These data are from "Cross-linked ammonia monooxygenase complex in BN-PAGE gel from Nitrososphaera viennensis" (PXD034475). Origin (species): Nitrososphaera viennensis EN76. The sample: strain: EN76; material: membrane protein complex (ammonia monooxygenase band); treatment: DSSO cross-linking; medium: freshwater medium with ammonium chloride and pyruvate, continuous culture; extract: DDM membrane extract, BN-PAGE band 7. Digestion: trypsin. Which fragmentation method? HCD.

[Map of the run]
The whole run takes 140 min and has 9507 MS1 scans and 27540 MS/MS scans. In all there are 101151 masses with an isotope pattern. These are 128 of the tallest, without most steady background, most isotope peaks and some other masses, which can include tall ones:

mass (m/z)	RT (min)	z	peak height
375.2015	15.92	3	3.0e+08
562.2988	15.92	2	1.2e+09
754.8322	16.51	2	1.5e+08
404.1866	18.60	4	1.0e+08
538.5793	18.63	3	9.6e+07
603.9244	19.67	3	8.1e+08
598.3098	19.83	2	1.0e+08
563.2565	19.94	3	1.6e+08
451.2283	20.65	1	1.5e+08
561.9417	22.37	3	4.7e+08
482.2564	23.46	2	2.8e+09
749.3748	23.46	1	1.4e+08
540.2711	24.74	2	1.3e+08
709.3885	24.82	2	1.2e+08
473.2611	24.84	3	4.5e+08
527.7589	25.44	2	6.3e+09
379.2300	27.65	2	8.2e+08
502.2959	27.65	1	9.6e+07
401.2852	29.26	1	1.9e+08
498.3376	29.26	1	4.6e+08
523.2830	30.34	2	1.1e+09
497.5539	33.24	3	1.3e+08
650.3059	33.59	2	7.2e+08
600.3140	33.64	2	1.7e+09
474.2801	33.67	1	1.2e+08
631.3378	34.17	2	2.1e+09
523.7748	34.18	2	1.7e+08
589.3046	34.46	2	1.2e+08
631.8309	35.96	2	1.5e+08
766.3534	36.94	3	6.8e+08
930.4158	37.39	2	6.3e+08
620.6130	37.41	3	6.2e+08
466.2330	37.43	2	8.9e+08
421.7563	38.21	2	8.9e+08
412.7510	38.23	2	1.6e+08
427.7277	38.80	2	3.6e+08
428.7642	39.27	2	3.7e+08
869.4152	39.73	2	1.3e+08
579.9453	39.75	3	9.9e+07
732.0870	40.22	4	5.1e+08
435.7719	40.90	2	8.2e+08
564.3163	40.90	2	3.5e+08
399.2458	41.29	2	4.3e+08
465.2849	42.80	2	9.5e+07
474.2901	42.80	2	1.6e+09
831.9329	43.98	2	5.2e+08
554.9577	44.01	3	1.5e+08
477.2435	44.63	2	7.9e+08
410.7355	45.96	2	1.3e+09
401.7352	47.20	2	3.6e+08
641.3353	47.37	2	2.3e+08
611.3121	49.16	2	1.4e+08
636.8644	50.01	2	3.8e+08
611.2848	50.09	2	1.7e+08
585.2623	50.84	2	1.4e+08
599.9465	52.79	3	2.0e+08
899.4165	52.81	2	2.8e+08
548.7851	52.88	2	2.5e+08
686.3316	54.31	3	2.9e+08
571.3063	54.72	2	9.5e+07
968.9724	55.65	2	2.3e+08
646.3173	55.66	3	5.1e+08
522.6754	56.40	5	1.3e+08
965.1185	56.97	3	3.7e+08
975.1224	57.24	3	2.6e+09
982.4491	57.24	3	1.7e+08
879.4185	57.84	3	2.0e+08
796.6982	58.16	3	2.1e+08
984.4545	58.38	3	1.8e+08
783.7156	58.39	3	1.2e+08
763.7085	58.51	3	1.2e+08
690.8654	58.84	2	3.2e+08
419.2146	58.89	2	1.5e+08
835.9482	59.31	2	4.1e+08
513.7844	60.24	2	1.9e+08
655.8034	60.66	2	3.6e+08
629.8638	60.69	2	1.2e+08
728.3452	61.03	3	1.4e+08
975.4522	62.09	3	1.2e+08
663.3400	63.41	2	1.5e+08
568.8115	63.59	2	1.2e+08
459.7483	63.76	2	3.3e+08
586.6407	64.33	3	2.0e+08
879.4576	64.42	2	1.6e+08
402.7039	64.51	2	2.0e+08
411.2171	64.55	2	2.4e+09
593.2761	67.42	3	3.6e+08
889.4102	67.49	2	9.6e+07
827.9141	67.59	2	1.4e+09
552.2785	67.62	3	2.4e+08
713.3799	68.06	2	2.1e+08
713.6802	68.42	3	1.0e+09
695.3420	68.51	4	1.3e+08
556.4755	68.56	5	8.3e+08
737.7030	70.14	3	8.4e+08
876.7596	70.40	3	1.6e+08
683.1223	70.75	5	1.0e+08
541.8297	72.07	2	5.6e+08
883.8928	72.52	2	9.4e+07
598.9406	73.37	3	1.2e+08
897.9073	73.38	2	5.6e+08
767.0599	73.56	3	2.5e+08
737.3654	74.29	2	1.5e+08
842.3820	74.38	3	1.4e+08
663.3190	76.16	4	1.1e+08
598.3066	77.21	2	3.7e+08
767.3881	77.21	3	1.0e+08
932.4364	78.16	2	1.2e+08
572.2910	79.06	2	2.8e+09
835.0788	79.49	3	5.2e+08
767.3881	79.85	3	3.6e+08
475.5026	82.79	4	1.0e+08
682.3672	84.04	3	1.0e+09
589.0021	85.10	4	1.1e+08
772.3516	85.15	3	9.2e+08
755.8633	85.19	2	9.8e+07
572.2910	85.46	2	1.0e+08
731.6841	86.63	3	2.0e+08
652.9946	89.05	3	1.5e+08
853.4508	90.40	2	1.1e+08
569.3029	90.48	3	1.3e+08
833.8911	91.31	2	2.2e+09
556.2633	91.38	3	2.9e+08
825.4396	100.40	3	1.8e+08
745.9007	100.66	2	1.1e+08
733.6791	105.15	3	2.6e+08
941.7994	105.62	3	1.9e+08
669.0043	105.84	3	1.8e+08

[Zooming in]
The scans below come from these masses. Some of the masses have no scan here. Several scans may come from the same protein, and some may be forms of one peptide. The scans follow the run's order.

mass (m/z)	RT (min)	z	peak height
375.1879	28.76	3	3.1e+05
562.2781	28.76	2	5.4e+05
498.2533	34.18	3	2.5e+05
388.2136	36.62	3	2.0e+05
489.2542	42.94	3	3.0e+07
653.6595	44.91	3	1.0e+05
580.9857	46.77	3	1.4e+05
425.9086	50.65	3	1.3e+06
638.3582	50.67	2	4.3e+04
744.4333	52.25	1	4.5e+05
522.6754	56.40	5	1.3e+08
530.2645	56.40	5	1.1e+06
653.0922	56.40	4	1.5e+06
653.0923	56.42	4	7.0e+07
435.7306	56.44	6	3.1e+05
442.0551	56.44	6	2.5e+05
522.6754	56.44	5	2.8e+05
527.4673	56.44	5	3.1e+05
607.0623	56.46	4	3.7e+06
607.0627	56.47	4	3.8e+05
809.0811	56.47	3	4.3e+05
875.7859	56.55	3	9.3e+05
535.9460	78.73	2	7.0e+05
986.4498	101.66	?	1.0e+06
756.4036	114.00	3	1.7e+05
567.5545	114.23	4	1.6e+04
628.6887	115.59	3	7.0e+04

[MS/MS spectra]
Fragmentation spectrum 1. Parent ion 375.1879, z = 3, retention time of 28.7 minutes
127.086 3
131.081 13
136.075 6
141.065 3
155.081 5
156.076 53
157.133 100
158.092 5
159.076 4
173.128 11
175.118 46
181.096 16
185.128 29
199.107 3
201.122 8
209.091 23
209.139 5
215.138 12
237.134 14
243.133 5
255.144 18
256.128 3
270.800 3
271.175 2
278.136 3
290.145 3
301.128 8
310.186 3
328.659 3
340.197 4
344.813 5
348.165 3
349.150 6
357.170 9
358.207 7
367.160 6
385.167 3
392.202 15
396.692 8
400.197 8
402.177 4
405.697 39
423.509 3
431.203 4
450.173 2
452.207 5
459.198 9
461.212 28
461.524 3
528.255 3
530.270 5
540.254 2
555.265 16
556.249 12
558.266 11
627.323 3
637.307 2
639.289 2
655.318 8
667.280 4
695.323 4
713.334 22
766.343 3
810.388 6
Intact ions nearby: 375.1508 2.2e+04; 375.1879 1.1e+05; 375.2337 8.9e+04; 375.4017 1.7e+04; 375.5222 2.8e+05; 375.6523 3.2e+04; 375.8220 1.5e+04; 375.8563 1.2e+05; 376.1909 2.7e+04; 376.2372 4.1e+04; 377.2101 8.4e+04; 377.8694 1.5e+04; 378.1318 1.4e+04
Labelled peaks: 156.08 y1 +H, 255.14 y2 +V, 392.20 y3 +H, 555.27 y4 +Y, 278.14 y4^2, 328.66 y5^2 +T, 713.33 y6 +G, 357.17 y6^2, 810.39 y7 +P, 405.70 y7^2, 270.80 y7^3, 185.13 b2 +AL, 237.13 y2-H2O, 695.32 y6-H2O, 348.17 y6-H2O^2, 396.69 y7-H2O^2, 461.21 y8-H2O^2, 157.13 a2, 127.09 int(PG-CO), 131.08 int(GT-CO), 141.07 int(GT-H2O), 155.08 int(PG), 159.08 int(GT), 215.14 int(LE-CO), 243.13 int(LE), 256.13 int(PGT), 301.13 int(YH), 385.17 int(EPGT), 400.20 int(YHV), 402.18 int(TYH), 459.20 int(GTYH), 556.25 int(PGTYH), 655.32 int(PGTYHV), 136.08 imm Y
Proposed sequence: ALEPGTYHVH, 0.99
Protein: Ammonia monooxygenase subunit B (amoB, A0A060HVN7)

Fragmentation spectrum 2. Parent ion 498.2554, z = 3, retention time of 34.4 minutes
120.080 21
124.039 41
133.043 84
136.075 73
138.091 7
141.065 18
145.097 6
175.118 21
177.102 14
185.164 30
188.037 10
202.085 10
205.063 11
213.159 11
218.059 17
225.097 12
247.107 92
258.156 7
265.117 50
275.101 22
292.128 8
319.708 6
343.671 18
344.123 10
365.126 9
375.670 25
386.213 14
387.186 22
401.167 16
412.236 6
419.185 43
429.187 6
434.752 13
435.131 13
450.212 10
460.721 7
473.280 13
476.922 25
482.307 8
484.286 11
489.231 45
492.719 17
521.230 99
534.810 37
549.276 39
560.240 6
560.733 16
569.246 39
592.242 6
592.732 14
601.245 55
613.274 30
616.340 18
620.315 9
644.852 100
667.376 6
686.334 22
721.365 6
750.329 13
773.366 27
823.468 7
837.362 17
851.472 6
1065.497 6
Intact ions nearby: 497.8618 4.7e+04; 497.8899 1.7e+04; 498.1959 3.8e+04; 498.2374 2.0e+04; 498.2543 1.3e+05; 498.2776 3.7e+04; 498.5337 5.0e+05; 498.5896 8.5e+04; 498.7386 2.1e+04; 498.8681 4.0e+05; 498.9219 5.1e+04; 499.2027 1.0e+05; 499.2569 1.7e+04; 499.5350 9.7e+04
Labelled peaks: 175.12 y1 +R, 482.31 y4 +PIP, 319.71 y5^2 +R, 434.75 y7^2 +TE, 484.29 y8^2 +V, 534.81 y9^2 +T, 616.34 y10^2 +Y, 644.85 y11^2 +G, 205.06 b2 +GM[Oxidation], 851.47 y7-NH3, 141.07 b2-CH4SO, 476.92 parent-CH4SO^3, 136.08 imm Y
Proposed sequence: GM[Oxidation]GYTVTERPIPR, 0.99
Protein: Branched-chain-amino-acid aminotransferase (ilvE1, A0A060HE93)

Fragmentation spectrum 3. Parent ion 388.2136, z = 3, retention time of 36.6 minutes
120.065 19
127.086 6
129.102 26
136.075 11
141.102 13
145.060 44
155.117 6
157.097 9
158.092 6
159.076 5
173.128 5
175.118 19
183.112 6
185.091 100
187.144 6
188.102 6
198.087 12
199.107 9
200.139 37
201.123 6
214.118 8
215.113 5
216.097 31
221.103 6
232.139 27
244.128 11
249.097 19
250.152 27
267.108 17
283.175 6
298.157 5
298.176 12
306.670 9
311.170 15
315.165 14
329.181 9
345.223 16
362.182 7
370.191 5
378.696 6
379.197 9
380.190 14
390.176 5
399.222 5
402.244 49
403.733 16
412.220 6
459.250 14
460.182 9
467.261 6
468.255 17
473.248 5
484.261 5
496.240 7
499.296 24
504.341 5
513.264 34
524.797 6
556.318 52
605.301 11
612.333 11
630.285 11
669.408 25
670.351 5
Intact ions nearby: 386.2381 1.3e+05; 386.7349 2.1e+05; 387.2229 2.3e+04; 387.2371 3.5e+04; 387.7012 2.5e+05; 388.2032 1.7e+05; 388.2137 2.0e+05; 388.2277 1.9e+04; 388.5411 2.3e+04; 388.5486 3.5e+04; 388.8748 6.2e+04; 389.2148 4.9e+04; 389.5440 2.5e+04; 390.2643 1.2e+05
Labelled peaks: 175.12 y1 +R, 232.14 y2 +G, 345.22 y3 +L, 402.24 y4 +G, 499.30 y5 +P, 250.15 y5^2, 556.32 y6 +G, 669.41 y7 +I, 403.73 y8^2 +H, 468.26 y9^2 +E, 524.80 y10^2 +I, 158.09 y1-NH3, 215.11 y2-NH3, 459.25 y9-H2O^2, 200.14 a2, 329.18 a3, 362.18 int(IEH-H2O), 380.19 int(IEH)
Proposed sequence: NIEHIGPGLGR, 0.99
Protein: Ammonia monooxygenase subunit B (amoB, A0A060HVN7)

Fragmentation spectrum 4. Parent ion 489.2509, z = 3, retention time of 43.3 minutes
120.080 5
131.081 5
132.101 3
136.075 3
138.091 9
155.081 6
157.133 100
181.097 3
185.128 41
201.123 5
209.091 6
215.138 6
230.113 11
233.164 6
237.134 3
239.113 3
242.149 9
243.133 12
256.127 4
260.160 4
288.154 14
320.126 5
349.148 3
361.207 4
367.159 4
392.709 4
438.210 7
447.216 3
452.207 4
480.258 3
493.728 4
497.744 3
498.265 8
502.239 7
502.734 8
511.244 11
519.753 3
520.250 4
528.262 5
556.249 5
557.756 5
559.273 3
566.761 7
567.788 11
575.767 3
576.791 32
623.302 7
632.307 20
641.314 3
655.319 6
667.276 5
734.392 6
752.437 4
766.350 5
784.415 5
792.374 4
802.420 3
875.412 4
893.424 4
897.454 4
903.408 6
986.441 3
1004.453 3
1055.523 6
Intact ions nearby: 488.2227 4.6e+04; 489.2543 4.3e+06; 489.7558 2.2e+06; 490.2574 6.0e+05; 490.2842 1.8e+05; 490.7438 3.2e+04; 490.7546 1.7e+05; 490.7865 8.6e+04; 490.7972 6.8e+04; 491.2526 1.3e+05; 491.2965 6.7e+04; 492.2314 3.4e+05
Against scan 1, this peptide measures about 342.19 Da heavier. Shared peaks include scan 1's b2. Shifted by that mass, divided by the ion's charge: that scan's y1 to 498.27 (y4 here), y3 to 734.39 (y6 here), y4 to 897.45 (y7 here), y6 to 1055.52 (y9 here), y6^2 to 528.26 (y9^2 here).
Labelled peaks: 132.10 y1 +L, 260.16 y2 +Q, 361.21 y3 +T, 498.27 y4 +H, 734.39 y6 +HV, 897.45 y7 +Y, 1055.52 y9 +GT, 528.26 y9^2, 576.79 y10^2 +P, 641.31 y11^2 +E, 185.13 b2 +AL, 242.15 y2-H2O, 243.13 y2-NH3, 480.26 y4-H2O, 519.75 y9-NH3^2, 567.79 y10-H2O^2, 632.31 y11-H2O^2, 157.13 a2, 155.08 int(PG), 230.11 int(TQ), 237.13 int(HV), 239.11 int(HT), 256.13 int(PGT), 556.25 int(PGTYH), 655.32 int(PGTYHV), 136.08 imm Y
Proposed sequence: ALEPGTYHVHTQL, 0.99
Protein: Ammonia monooxygenase subunit B (amoB, A0A060HVN7)

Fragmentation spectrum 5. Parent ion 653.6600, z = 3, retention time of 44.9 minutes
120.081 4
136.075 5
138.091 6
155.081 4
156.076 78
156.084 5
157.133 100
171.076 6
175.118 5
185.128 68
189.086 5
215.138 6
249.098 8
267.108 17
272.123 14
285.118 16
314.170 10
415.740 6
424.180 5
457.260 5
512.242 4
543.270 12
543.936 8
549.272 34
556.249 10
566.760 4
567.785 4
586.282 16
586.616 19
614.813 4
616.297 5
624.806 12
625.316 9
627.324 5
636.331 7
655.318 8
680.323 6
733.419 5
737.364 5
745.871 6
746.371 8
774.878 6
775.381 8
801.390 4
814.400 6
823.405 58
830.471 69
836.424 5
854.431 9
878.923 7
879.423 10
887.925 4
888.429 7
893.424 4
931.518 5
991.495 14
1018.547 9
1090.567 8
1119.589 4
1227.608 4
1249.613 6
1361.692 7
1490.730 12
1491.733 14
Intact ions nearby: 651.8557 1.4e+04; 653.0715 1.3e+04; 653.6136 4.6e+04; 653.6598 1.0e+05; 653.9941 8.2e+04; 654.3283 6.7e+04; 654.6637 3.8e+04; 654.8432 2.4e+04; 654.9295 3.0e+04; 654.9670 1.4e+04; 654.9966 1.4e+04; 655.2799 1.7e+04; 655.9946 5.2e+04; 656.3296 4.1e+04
Compared with scan 4, this peptide measures about 493.23 Da heavier. Recurring here: scan 4's b2. Moved by the same mass, divided by the ion's charge: that scan's y3 to 854.43 (y7 here), y4 to 991.50 (y8 here), y6 to 1227.61 (y10 here), y9^2 to 774.88 (y13^2 here), y10^2 to 823.41 (y14^2 here).
Labelled peaks: 156.08 y1 +H, 285.12 y2 +E, 512.24 y4 +NI, 854.43 y7 +TQL, 991.50 y8 +H, 1090.57 y9 +V, 1227.61 y10 +H, 1491.73 y12 +TY, 746.37 y12^2, 774.88 y13^2 +G, 823.41 y14^2 +P, 549.27 y14^3, 887.93 y15^2 +E, 185.13 b2 +AL, 314.17 b3 +E, 267.11 y2-H2O, 836.42 y7-H2O, 737.36 y12-H2O^2, 814.40 y14-H2O^2, 878.92 y15-H2O^2, 157.13 a2, 155.08 int(PG), 556.25 int(PGTYH), 655.32 int(PGTYHV), 136.08 imm Y, 775.38 y13^2 isotope, 879.42 y15-H2O^2 isotope, 888.43 y15^2 isotope
Proposed sequence: ALEPGTYHVHTQLNIEH, 0.99
Protein: Ammonia monooxygenase subunit B (amoB, A0A060HVN7)

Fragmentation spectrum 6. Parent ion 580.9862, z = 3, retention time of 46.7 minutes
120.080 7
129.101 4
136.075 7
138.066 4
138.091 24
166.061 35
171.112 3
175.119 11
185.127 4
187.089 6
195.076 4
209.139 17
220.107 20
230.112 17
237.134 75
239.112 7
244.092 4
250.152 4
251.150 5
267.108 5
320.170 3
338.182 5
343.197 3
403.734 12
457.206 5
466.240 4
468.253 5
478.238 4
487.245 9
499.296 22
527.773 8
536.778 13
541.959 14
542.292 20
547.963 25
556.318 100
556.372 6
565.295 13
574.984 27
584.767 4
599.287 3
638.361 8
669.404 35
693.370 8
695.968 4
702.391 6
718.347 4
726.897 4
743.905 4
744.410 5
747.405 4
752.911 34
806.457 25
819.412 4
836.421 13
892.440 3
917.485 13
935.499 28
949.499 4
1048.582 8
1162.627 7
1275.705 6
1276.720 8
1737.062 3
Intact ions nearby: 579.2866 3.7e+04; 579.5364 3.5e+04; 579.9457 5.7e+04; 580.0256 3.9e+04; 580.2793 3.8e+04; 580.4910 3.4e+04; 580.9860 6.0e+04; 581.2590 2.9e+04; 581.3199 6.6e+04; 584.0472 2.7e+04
Compared with scan 3, the neutral mass is about 578.32 Da heavier. Shared peaks include that scan's y1, y5, y5^2, y6 and y7.
Labelled peaks: 175.12 y1 +R, 499.30 y5, 250.15 y5^2, 556.32 y6 +G, 669.40 y7 +I, 1048.58 y10 +IEH, 1162.63 y11 +N, 1275.71 y12 +L, 638.36 y12^2, 702.39 y13^2 +Q, 752.91 y14^2 +T, 547.96 y15^3 +H, 237.13 b2 +VH, 338.18 b3 +T, 466.24 b4 +Q, 693.37 b6 +LN, 806.46 b7 +I, 403.73 b7^2, 935.50 b8 +E, 468.25 b8^2, 536.78 b9^2 +H, 743.91 y14-H2O^2, 744.41 y14-NH3^2, 320.17 b3-H2O, 917.49 b8-H2O, 527.77 b9-H2O^2, 209.14 a2, 574.98 parent-H2O^3, 171.11 int(IG), 230.11 int(TQ), 239.11 int(HT), 251.15 int(HI), 267.11 int(EH), 343.20 int(TQL)
Proposed sequence: VHTQLNIEHIGPGLGR, 0.99
Protein: Ammonia monooxygenase subunit B (amoB, A0A060HVN7)

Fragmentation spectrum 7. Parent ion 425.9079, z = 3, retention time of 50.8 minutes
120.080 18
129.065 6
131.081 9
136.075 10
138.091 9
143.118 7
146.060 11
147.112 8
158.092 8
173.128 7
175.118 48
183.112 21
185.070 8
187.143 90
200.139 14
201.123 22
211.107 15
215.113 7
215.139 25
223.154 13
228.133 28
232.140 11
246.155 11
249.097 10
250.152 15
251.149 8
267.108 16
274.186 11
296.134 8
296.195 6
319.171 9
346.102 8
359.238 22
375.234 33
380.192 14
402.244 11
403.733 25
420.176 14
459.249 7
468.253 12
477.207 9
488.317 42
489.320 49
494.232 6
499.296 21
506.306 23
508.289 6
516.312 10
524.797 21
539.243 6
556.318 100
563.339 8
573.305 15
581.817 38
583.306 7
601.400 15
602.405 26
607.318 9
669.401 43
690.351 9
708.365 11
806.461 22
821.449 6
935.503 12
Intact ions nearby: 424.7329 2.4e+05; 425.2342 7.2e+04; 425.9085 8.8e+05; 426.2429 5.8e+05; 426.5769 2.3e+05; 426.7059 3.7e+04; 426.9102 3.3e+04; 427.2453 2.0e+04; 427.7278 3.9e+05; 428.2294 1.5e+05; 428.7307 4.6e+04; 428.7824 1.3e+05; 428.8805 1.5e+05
Relative to scan 3, this peptide measures about 113.08 Da heavier. Shared peaks include that scan's y4, y5, y5^2, y6, y7, y8^2, y9^2 and y10^2.
Labelled peaks: 175.12 y1 +R, 232.14 y2 +G, 402.24 y4 +GL, 499.30 y5 +P, 250.15 y5^2, 556.32 y6 +G, 669.40 y7 +I, 806.46 y8 +H, 403.73 y8^2, 935.50 y9 +E, 468.25 y9^2, 524.80 y10^2 +I, 581.82 y11^2 +N, 228.13 b2 +LN, 607.32 b5 +IEH, 158.09 y1-NH3, 215.11 y2-NH3, 459.25 y9-H2O^2, 573.31 y11-NH3^2, 211.11 b2-NH3, 200.14 a2, 223.15 int(HI-CO), 249.10 int(EH-H2O), 251.15 int(HI), 267.11 int(EH), 380.19 int(IEH), 494.23 int(NIEH)
Proposed sequence: LNIEHIGPGLGR, 0.99
Protein: Ammonia monooxygenase subunit B (amoB, A0A060HVN7)

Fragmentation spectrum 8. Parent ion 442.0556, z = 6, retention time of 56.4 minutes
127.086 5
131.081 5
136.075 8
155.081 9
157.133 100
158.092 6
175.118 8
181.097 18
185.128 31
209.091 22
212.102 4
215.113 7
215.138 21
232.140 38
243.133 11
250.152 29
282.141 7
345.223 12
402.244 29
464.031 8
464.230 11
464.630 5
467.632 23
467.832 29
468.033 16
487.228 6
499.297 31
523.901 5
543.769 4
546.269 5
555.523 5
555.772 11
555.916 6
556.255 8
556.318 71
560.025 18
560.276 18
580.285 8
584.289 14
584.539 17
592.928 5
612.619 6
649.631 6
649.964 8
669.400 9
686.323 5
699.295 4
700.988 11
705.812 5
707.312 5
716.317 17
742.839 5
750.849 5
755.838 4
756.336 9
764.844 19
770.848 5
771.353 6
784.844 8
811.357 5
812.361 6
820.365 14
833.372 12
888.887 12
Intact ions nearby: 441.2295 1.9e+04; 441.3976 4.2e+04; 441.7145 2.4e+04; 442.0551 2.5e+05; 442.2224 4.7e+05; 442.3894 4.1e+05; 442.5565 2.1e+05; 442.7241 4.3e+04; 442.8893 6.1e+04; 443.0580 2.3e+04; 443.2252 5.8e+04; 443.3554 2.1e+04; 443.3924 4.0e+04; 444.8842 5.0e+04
Labelled peaks: 175.12 y1 +R, 232.14 y2 +G, 345.22 y3 +L, 402.24 y4 +G, 499.30 y5 +P, 250.15 y5^2, 556.32 y6 +G, 669.40 y7 +I, 487.23 y9^2 +E[Cation:Ca]H, 543.77 y10^2 +I, 185.13 b2 +AL, 158.09 y1-NH3, 215.11 y2-NH3, 157.13 a2, 127.09 int(PG-CO), 155.08 int(PG), 212.10 int(GPG), 215.14 int(LE-CO), 243.13 int(LE), 136.08 imm Y
Proposed sequence: ALEPGTYHVHTQLNIEHIGPGLGR, carrying a calcium ion in place of two protons (+37.947 Da) at an undetermined site, 0.40; or another sequence or form, 0.60
Protein: Ammonia monooxygenase subunit B (amoB, A0A060HVN7), if the peptide is right

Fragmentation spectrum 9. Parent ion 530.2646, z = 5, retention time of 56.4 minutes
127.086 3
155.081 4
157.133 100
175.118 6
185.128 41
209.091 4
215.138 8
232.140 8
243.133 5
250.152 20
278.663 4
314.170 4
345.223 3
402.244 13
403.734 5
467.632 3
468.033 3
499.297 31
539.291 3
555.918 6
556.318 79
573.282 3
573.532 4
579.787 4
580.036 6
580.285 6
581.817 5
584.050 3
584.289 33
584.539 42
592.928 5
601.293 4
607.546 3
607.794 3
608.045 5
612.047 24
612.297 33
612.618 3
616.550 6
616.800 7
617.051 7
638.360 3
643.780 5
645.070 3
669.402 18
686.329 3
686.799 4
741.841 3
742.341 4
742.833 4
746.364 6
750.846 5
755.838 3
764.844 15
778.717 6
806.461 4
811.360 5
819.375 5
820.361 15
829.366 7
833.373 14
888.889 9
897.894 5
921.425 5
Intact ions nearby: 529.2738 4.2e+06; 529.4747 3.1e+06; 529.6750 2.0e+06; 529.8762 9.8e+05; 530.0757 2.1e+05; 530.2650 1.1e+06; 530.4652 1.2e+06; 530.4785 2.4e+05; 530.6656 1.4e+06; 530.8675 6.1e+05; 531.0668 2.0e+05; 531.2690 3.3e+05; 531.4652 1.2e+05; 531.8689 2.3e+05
Labelled peaks: no ion series assigned
Proposed sequence: unassigned

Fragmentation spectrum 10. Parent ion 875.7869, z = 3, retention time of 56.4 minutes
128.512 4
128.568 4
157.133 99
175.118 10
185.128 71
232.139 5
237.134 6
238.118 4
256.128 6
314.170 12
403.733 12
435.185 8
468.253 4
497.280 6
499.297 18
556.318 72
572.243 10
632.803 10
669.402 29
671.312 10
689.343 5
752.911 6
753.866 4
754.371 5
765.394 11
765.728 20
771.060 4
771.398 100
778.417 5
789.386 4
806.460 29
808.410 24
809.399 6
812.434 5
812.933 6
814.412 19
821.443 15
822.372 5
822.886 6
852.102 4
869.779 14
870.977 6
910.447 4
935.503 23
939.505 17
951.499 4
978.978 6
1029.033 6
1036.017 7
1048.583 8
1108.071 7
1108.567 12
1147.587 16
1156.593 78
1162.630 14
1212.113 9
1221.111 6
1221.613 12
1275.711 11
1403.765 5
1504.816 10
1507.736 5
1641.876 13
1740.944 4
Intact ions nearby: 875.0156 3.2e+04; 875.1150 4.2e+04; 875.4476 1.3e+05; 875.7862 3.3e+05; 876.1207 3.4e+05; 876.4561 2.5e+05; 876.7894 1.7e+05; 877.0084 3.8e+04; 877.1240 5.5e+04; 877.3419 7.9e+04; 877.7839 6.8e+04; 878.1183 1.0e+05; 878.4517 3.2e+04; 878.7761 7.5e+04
Relative to scan 5, this peptide measures about 666.38 Da heavier. The peaks in common include scan 5's b2 and b3. Moved by the same mass, divided by the ion's charge: scan 5's y14^2 to 1156.59 (y21^2 here), y14^3 to 771.40 (y21^3 here), y15^2 to 1221.11 (y22^2 here).
Labelled peaks: 175.12 y1 +R, 232.14 y2 +G, 499.30 y5 +PGL, 556.32 y6 +G, 669.40 y7 +I, 806.46 y8 +H, 403.73 y8^2, 935.50 y9 +E, 468.25 y9^2, 1048.58 y10 +I, 1162.63 y11 +N, 1275.71 y12 +L, 1403.77 y13 +Q, 1504.82 y14 +T, 752.91 y14^2, 1641.88 y15 +H, 821.44 y15^2, 1740.94 y16 +V, 870.98 y16^2, 939.51 y17^2 +H, 1156.59 y21^2, 771.40 y21^3, 1221.11 y22^2 +E, 814.41 y22^3, 852.10 y23^3 +L, 185.13 b2 +AL, 314.17 b3 +E, 789.39 b14^2, 910.45 b16^2 +IE, 978.98 b17^2 +H, 812.43 y15-H2O^2, 812.93 y15-NH3^2, 1147.59 y21-H2O^2, 1212.11 y22-H2O^2, 157.13 a2, 869.78 parent-H2O^3, 237.13 int(HV), 435.19 int(P[Oxidation]GTY), 572.24 int(P[Oxidation]GTYH), 671.31 int(P[Oxidation]GTYHV), 1221.61 y22^2 isotope
Proposed sequence: ALEP[Oxidation]GTYHVHTQLNIEHIGPGLGR, 0.60; or ALEPGTYH[Oxidation]VHTQLNIEHIGPGLGR, 0.10; or another sequence or form, 0.30
The site of the modification is ambiguous.
Protein: Ammonia monooxygenase subunit B (amoB, A0A060HVN7), if the peptide is right

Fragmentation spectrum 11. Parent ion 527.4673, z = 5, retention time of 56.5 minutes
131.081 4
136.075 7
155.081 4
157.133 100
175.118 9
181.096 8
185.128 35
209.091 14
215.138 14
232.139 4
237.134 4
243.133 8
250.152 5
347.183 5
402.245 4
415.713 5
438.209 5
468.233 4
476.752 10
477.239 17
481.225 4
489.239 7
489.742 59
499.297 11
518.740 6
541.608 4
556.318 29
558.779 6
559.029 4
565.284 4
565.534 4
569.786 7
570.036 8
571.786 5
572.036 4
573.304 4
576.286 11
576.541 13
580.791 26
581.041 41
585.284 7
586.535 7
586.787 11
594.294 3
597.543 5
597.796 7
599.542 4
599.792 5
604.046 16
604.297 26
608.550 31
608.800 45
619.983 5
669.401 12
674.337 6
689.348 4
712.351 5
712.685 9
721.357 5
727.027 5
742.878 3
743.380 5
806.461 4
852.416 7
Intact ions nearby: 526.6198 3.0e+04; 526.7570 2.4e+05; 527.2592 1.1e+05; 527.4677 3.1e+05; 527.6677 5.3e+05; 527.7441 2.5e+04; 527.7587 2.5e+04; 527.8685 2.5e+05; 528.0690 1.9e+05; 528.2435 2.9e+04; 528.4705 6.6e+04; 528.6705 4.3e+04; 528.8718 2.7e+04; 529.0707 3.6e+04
Labelled peaks: 175.12 y1 +R, 232.14 y2 +G, 402.25 y4 +GL, 499.30 y5 +P, 250.15 y5^2, 556.32 y6 +G, 669.40 y7 +I, 806.46 y8 +H, 185.13 b2 +AL, 585.28 y11-NH3^2, 157.13 a2, 136.08 imm Y
Proposed sequence: ALEPGTYHVHTQLNIEHIGPGLGR with an aluminium ion in place of three protons (+23.958 Da) (unlocalised), 0.40; or another sequence or form, 0.60
Protein: Ammonia monooxygenase subunit B (amoB, A0A060HVN7), if the peptide is right

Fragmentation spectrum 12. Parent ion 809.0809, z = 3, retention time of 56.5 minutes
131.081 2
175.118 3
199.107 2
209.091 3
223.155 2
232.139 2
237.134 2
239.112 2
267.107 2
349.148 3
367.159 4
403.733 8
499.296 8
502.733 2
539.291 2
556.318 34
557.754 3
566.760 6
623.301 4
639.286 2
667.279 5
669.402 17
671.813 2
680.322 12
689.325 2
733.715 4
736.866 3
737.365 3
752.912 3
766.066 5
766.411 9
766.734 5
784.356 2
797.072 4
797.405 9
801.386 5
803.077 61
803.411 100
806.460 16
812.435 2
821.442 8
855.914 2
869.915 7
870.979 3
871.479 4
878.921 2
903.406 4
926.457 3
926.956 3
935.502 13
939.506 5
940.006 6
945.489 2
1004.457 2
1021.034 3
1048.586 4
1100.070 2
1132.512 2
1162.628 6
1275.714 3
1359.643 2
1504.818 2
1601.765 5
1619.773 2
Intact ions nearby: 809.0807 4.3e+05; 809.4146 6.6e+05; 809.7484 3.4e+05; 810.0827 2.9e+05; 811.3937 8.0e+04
Compared with scan 6, the neutral mass is about 684.28 Da heavier. The peaks in common include scan 6's y1, y5, y6, y7, y10, y11, y12 and y14^2. Shifted by that mass, divided by the ion's charge: scan 6's b8 to 1619.77 (b14 here), b9^2 to 878.92 (b15^2 here).
Labelled peaks: 175.12 y1 +R, 232.14 y2 +G, 499.30 y5 +PGL, 556.32 y6 +G, 669.40 y7 +I, 806.46 y8 +H, 403.73 y8^2, 935.50 y9 +E, 1048.59 y10 +I, 1162.63 y11 +N, 1275.71 y12 +L, 1504.82 y14 +TQ, 752.91 y14^2, 821.44 y15^2 +H, 870.98 y16^2 +V, 939.51 y17^2 +H, 1021.03 y18^2 +Y, 1100.07 y20^2 +GT, 733.72 y20^3, 766.07 y21^3 +P, 784.36 b7, 689.33 b12^2, 1619.77 b14 +IE, 878.92 b15^2 +H, 539.29 y6-NH3, 812.44 y15-H2O^2, 209.09 b2-H2O, 367.16 b4-H2O, 667.28 b6-H2O, 903.41 b8-H2O, 1004.46 b9-H2O, 502.73 b9-H2O^2, 1132.51 b10-H2O, 566.76 b10-H2O^2, 623.30 b11-H2O^2, 1359.64 b12-H2O, 680.32 b12-H2O^2, 736.87 b13-H2O^2, 1601.77 b14-H2O, 801.39 b14-H2O^2, 869.92 b15-H2O^2, 926.46 b16-H2O^2, 926.96 b16-NH3^2, 199.11 a2, 803.08 parent-H2O^3, 803.41 parent-NH3^3, 237.13 int(HV), 239.11 int(HT), 267.11 int(EH), 737.37 b13-H2O^2 isotope, 871.48 y16^2 isotope, 940.01 y17^2 isotope
Proposed sequence: EPGTYHVHTQLNIEHIGPGLGR, 0.99
Protein: Ammonia monooxygenase subunit B (amoB, A0A060HVN7)

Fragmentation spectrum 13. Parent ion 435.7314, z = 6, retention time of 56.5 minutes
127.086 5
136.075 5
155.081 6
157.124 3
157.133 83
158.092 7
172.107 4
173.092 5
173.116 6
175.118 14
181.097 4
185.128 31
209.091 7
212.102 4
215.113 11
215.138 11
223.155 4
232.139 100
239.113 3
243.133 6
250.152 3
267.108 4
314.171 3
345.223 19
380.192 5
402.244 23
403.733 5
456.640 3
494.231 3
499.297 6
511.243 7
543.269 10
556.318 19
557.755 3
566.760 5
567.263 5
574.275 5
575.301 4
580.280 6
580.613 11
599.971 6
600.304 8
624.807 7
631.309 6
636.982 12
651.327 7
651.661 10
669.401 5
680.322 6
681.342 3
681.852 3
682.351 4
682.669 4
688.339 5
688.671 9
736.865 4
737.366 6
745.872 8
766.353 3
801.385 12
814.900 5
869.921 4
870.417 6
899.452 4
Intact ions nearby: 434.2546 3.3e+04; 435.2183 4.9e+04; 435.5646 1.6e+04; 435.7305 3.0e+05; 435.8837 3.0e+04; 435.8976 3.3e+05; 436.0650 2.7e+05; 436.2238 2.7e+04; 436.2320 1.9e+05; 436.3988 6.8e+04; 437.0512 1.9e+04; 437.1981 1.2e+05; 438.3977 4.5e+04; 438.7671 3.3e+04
Against scan 12, the neutral mass is about 184.12 Da heavier. Shared peaks include that scan's y1, y2, y5, y6, y7 and y8^2.
Labelled peaks: 175.12 y1 +R, 232.14 y2 +G, 345.22 y3 +L, 173.12 y3^2, 402.24 y4 +G, 499.30 y5 +P, 250.15 y5^2, 556.32 y6 +G, 669.40 y7 +I, 403.73 y8^2 +H, 185.13 b2 +AL, 314.17 b3 +E, 158.09 y1-NH3, 215.11 y2-NH3, 157.13 a2, 127.09 int(PG-CO), 155.08 int(PG), 212.10 int(GPG), 215.14 int(LE-CO), 239.11 int(HT), 243.13 int(LE), 267.11 int(EH), 380.19 int(IEH), 494.23 int(NIEH), 136.08 imm Y
Proposed sequence: ALEPGTYHVHTQLNIEHIGPGLGR, 0.90
Protein: Ammonia monooxygenase subunit B (amoB, A0A060HVN7)

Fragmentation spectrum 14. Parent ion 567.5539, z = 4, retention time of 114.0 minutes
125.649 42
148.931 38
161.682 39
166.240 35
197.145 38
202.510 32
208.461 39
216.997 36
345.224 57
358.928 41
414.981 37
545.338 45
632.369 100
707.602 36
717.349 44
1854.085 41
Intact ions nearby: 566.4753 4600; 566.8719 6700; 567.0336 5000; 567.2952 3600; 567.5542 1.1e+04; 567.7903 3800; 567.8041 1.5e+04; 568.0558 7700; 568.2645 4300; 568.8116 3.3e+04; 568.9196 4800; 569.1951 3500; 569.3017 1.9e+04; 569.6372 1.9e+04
Labelled peaks: 345.22 y3 +LGR, 545.34 y5 +SI, 632.37 y6 +S, 717.35 b12-H2O^2
Proposed sequence: QFLTEIYRDDVAALSSILGR, 0.60; or another sequence or form, 0.40
Protein: Putative Sulfotransferase domain protein (NVIE_021720, A0A060HTL7), if the peptide is right

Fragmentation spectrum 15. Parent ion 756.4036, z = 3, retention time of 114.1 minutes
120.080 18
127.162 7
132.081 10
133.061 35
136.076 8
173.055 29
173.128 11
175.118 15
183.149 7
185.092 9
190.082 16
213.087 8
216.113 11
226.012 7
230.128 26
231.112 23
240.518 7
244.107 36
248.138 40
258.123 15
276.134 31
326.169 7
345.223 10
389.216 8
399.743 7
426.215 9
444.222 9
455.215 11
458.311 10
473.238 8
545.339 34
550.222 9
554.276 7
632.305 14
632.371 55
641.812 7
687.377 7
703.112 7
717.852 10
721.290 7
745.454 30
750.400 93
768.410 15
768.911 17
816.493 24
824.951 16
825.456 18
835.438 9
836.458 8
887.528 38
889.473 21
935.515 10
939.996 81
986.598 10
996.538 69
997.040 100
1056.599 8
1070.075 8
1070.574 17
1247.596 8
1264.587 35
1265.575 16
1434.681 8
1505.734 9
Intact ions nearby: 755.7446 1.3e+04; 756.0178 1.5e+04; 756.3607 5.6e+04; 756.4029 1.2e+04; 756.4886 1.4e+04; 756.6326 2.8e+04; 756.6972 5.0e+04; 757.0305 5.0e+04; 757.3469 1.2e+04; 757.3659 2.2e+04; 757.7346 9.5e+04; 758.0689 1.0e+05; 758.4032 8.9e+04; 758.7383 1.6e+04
Labelled peaks: 175.12 y1 +R, 345.22 y3 +LG, 458.31 y4 +I, 545.34 y5 +S, 632.37 y6 +S, 745.45 y7 +L, 816.49 y8 +A, 887.53 y9 +A, 986.60 y10 +V, 768.41 y14^2, 824.95 y15^2 +I, 889.47 y16^2 +E, 940.00 y17^2 +T, 996.54 y18^2 +L, 1070.08 y19^2 +F, 276.13 b2 +QF, 389.22 b3 +L, 399.74 y8-H2O^2, 258.12 b2-H2O, 473.24 b4-NH3, 1264.59 b10-NH3, 632.31 b10-H2O^2, 1434.68 b12-NH3, 717.85 b12-NH3^2, 1505.73 b13-NH3, 248.14 a2, 750.40 parent-H2O^3, 550.22 int(YRDD), 120.08 imm F, 136.08 imm Y, 768.91 y14^2 isotope, 825.46 y15^2 isotope, 997.04 y18^2 isotope, 1070.57 y19^2 isotope
Proposed sequence: QFLTEIYRDDVAALSSILGR, 0.99
Protein: Putative Sulfotransferase domain protein (NVIE_021720, A0A060HTL7)

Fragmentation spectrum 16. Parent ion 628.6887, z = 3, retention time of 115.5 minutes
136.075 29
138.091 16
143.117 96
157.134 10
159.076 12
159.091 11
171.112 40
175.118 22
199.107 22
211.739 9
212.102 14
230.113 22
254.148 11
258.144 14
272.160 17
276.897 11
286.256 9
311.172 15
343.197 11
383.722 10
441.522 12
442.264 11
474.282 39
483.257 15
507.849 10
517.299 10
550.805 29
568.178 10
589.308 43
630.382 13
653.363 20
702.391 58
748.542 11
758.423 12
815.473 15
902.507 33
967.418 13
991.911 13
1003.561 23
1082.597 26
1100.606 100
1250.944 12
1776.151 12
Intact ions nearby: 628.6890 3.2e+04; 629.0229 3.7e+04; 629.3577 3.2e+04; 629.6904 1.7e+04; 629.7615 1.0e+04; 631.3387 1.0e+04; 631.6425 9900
Labelled peaks: 175.12 y1 +R, 474.28 y3 +WL, 589.31 y4 +D, 702.39 y5 +I, 815.47 y6 +L, 902.51 y7 +S, 1003.56 y8 +T, 1100.61 y9 +P, 550.81 y9^2, 171.11 b2 +AV, 258.14 b3 +S, 442.26 b5 +AL, 1082.60 y9-H2O, 311.17 b4-H2O, 653.36 b8-H2O, 143.12 a2, 159.08 int(SA), 199.11 int(PT), 212.10 int(AGT-H2O), 230.11 int(AGT), 254.15 int(SAL-H2O), 272.16 int(SAL), 343.20 int(SALA), 159.09 imm W
Proposed sequence: AVSALAGTLPTSLIDWLR, 0.99
Protein: Putative Sulfotransferase domain protein (NVIE_021720, A0A060HTL7)

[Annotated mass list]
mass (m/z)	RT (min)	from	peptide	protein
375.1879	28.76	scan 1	ALEPGTYHVH	amoB
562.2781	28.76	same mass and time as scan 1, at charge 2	ALEPGTYHVH	amoB
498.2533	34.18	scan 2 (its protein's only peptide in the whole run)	GM[Oxidation]GYTVTERPIPR	ilvE1 (rests on one peptide)
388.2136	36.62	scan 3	NIEHIGPGLGR	amoB
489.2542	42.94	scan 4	ALEPGTYHVHTQL	amoB
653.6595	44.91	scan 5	ALEPGTYHVHTQLNIEH	amoB
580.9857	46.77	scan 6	VHTQLNIEHIGPGLGR	amoB
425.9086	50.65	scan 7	LNIEHIGPGLGR	amoB
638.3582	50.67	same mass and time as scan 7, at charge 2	LNIEHIGPGLGR	amoB
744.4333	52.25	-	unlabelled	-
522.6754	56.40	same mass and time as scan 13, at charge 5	ALEPGTYHVHTQLNIEHIGPGLGR	amoB
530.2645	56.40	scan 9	unlabelled	-
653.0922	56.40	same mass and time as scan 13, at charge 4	ALEPGTYHVHTQLNIEHIGPGLGR	amoB
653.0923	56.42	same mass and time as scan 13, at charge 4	ALEPGTYHVHTQLNIEHIGPGLGR	amoB
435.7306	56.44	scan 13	ALEPGTYHVHTQLNIEHIGPGLGR	amoB
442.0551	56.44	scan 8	ALEPGTYHVHTQLNIEHIGPGLGR + a calcium ion in place of two protons (+37.947 Da) (site open) (only a guess)	amoB, if the peptide is right
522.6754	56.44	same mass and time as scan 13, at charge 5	ALEPGTYHVHTQLNIEHIGPGLGR	amoB
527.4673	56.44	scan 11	ALEPGTYHVHTQLNIEHIGPGLGR and an aluminium ion in place of three protons (+23.958 Da), position not fixed by the fragments (only a guess)	amoB, if the peptide is right
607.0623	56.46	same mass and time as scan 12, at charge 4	EPGTYHVHTQLNIEHIGPGLGR	amoB
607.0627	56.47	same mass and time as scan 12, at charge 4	EPGTYHVHTQLNIEHIGPGLGR	amoB
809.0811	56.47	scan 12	EPGTYHVHTQLNIEHIGPGLGR	amoB
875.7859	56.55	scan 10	ALEP[Oxidation]GTYHVHTQLNIEHIGPGLGR (uncertain)	amoB, if the peptide is right
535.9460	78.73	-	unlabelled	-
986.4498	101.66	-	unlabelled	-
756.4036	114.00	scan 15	QFLTEIYRDDVAALSSILGR	Putative Sulfotransferase domain protein (A0A060HTL7)
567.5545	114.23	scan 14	QFLTEIYRDDVAALSSILGR (uncertain)	Putative Sulfotransferase domain protein (A0A060HTL7), if the peptide is right
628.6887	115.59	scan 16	AVSALAGTLPTSLIDWLR	Putative Sulfotransferase domain protein (A0A060HTL7)

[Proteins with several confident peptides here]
- Scans 1, 3, 4, 5, 6, 7, 12 and 13: 8 peptides of Ammonia monooxygenase subunit B (amoB, A0A060HVN7). These scans cover residues 119-142 of its 185 residues. Scans 8, 10 and 11 may belong here too.
- Scans 15 and 16: 2 peptides of Putative Sulfotransferase domain protein (NVIE_021720, A0A060HTL7). These scans cover residues 247-264 and 284-303 of its 311 residues. Scan 14 may belong here too.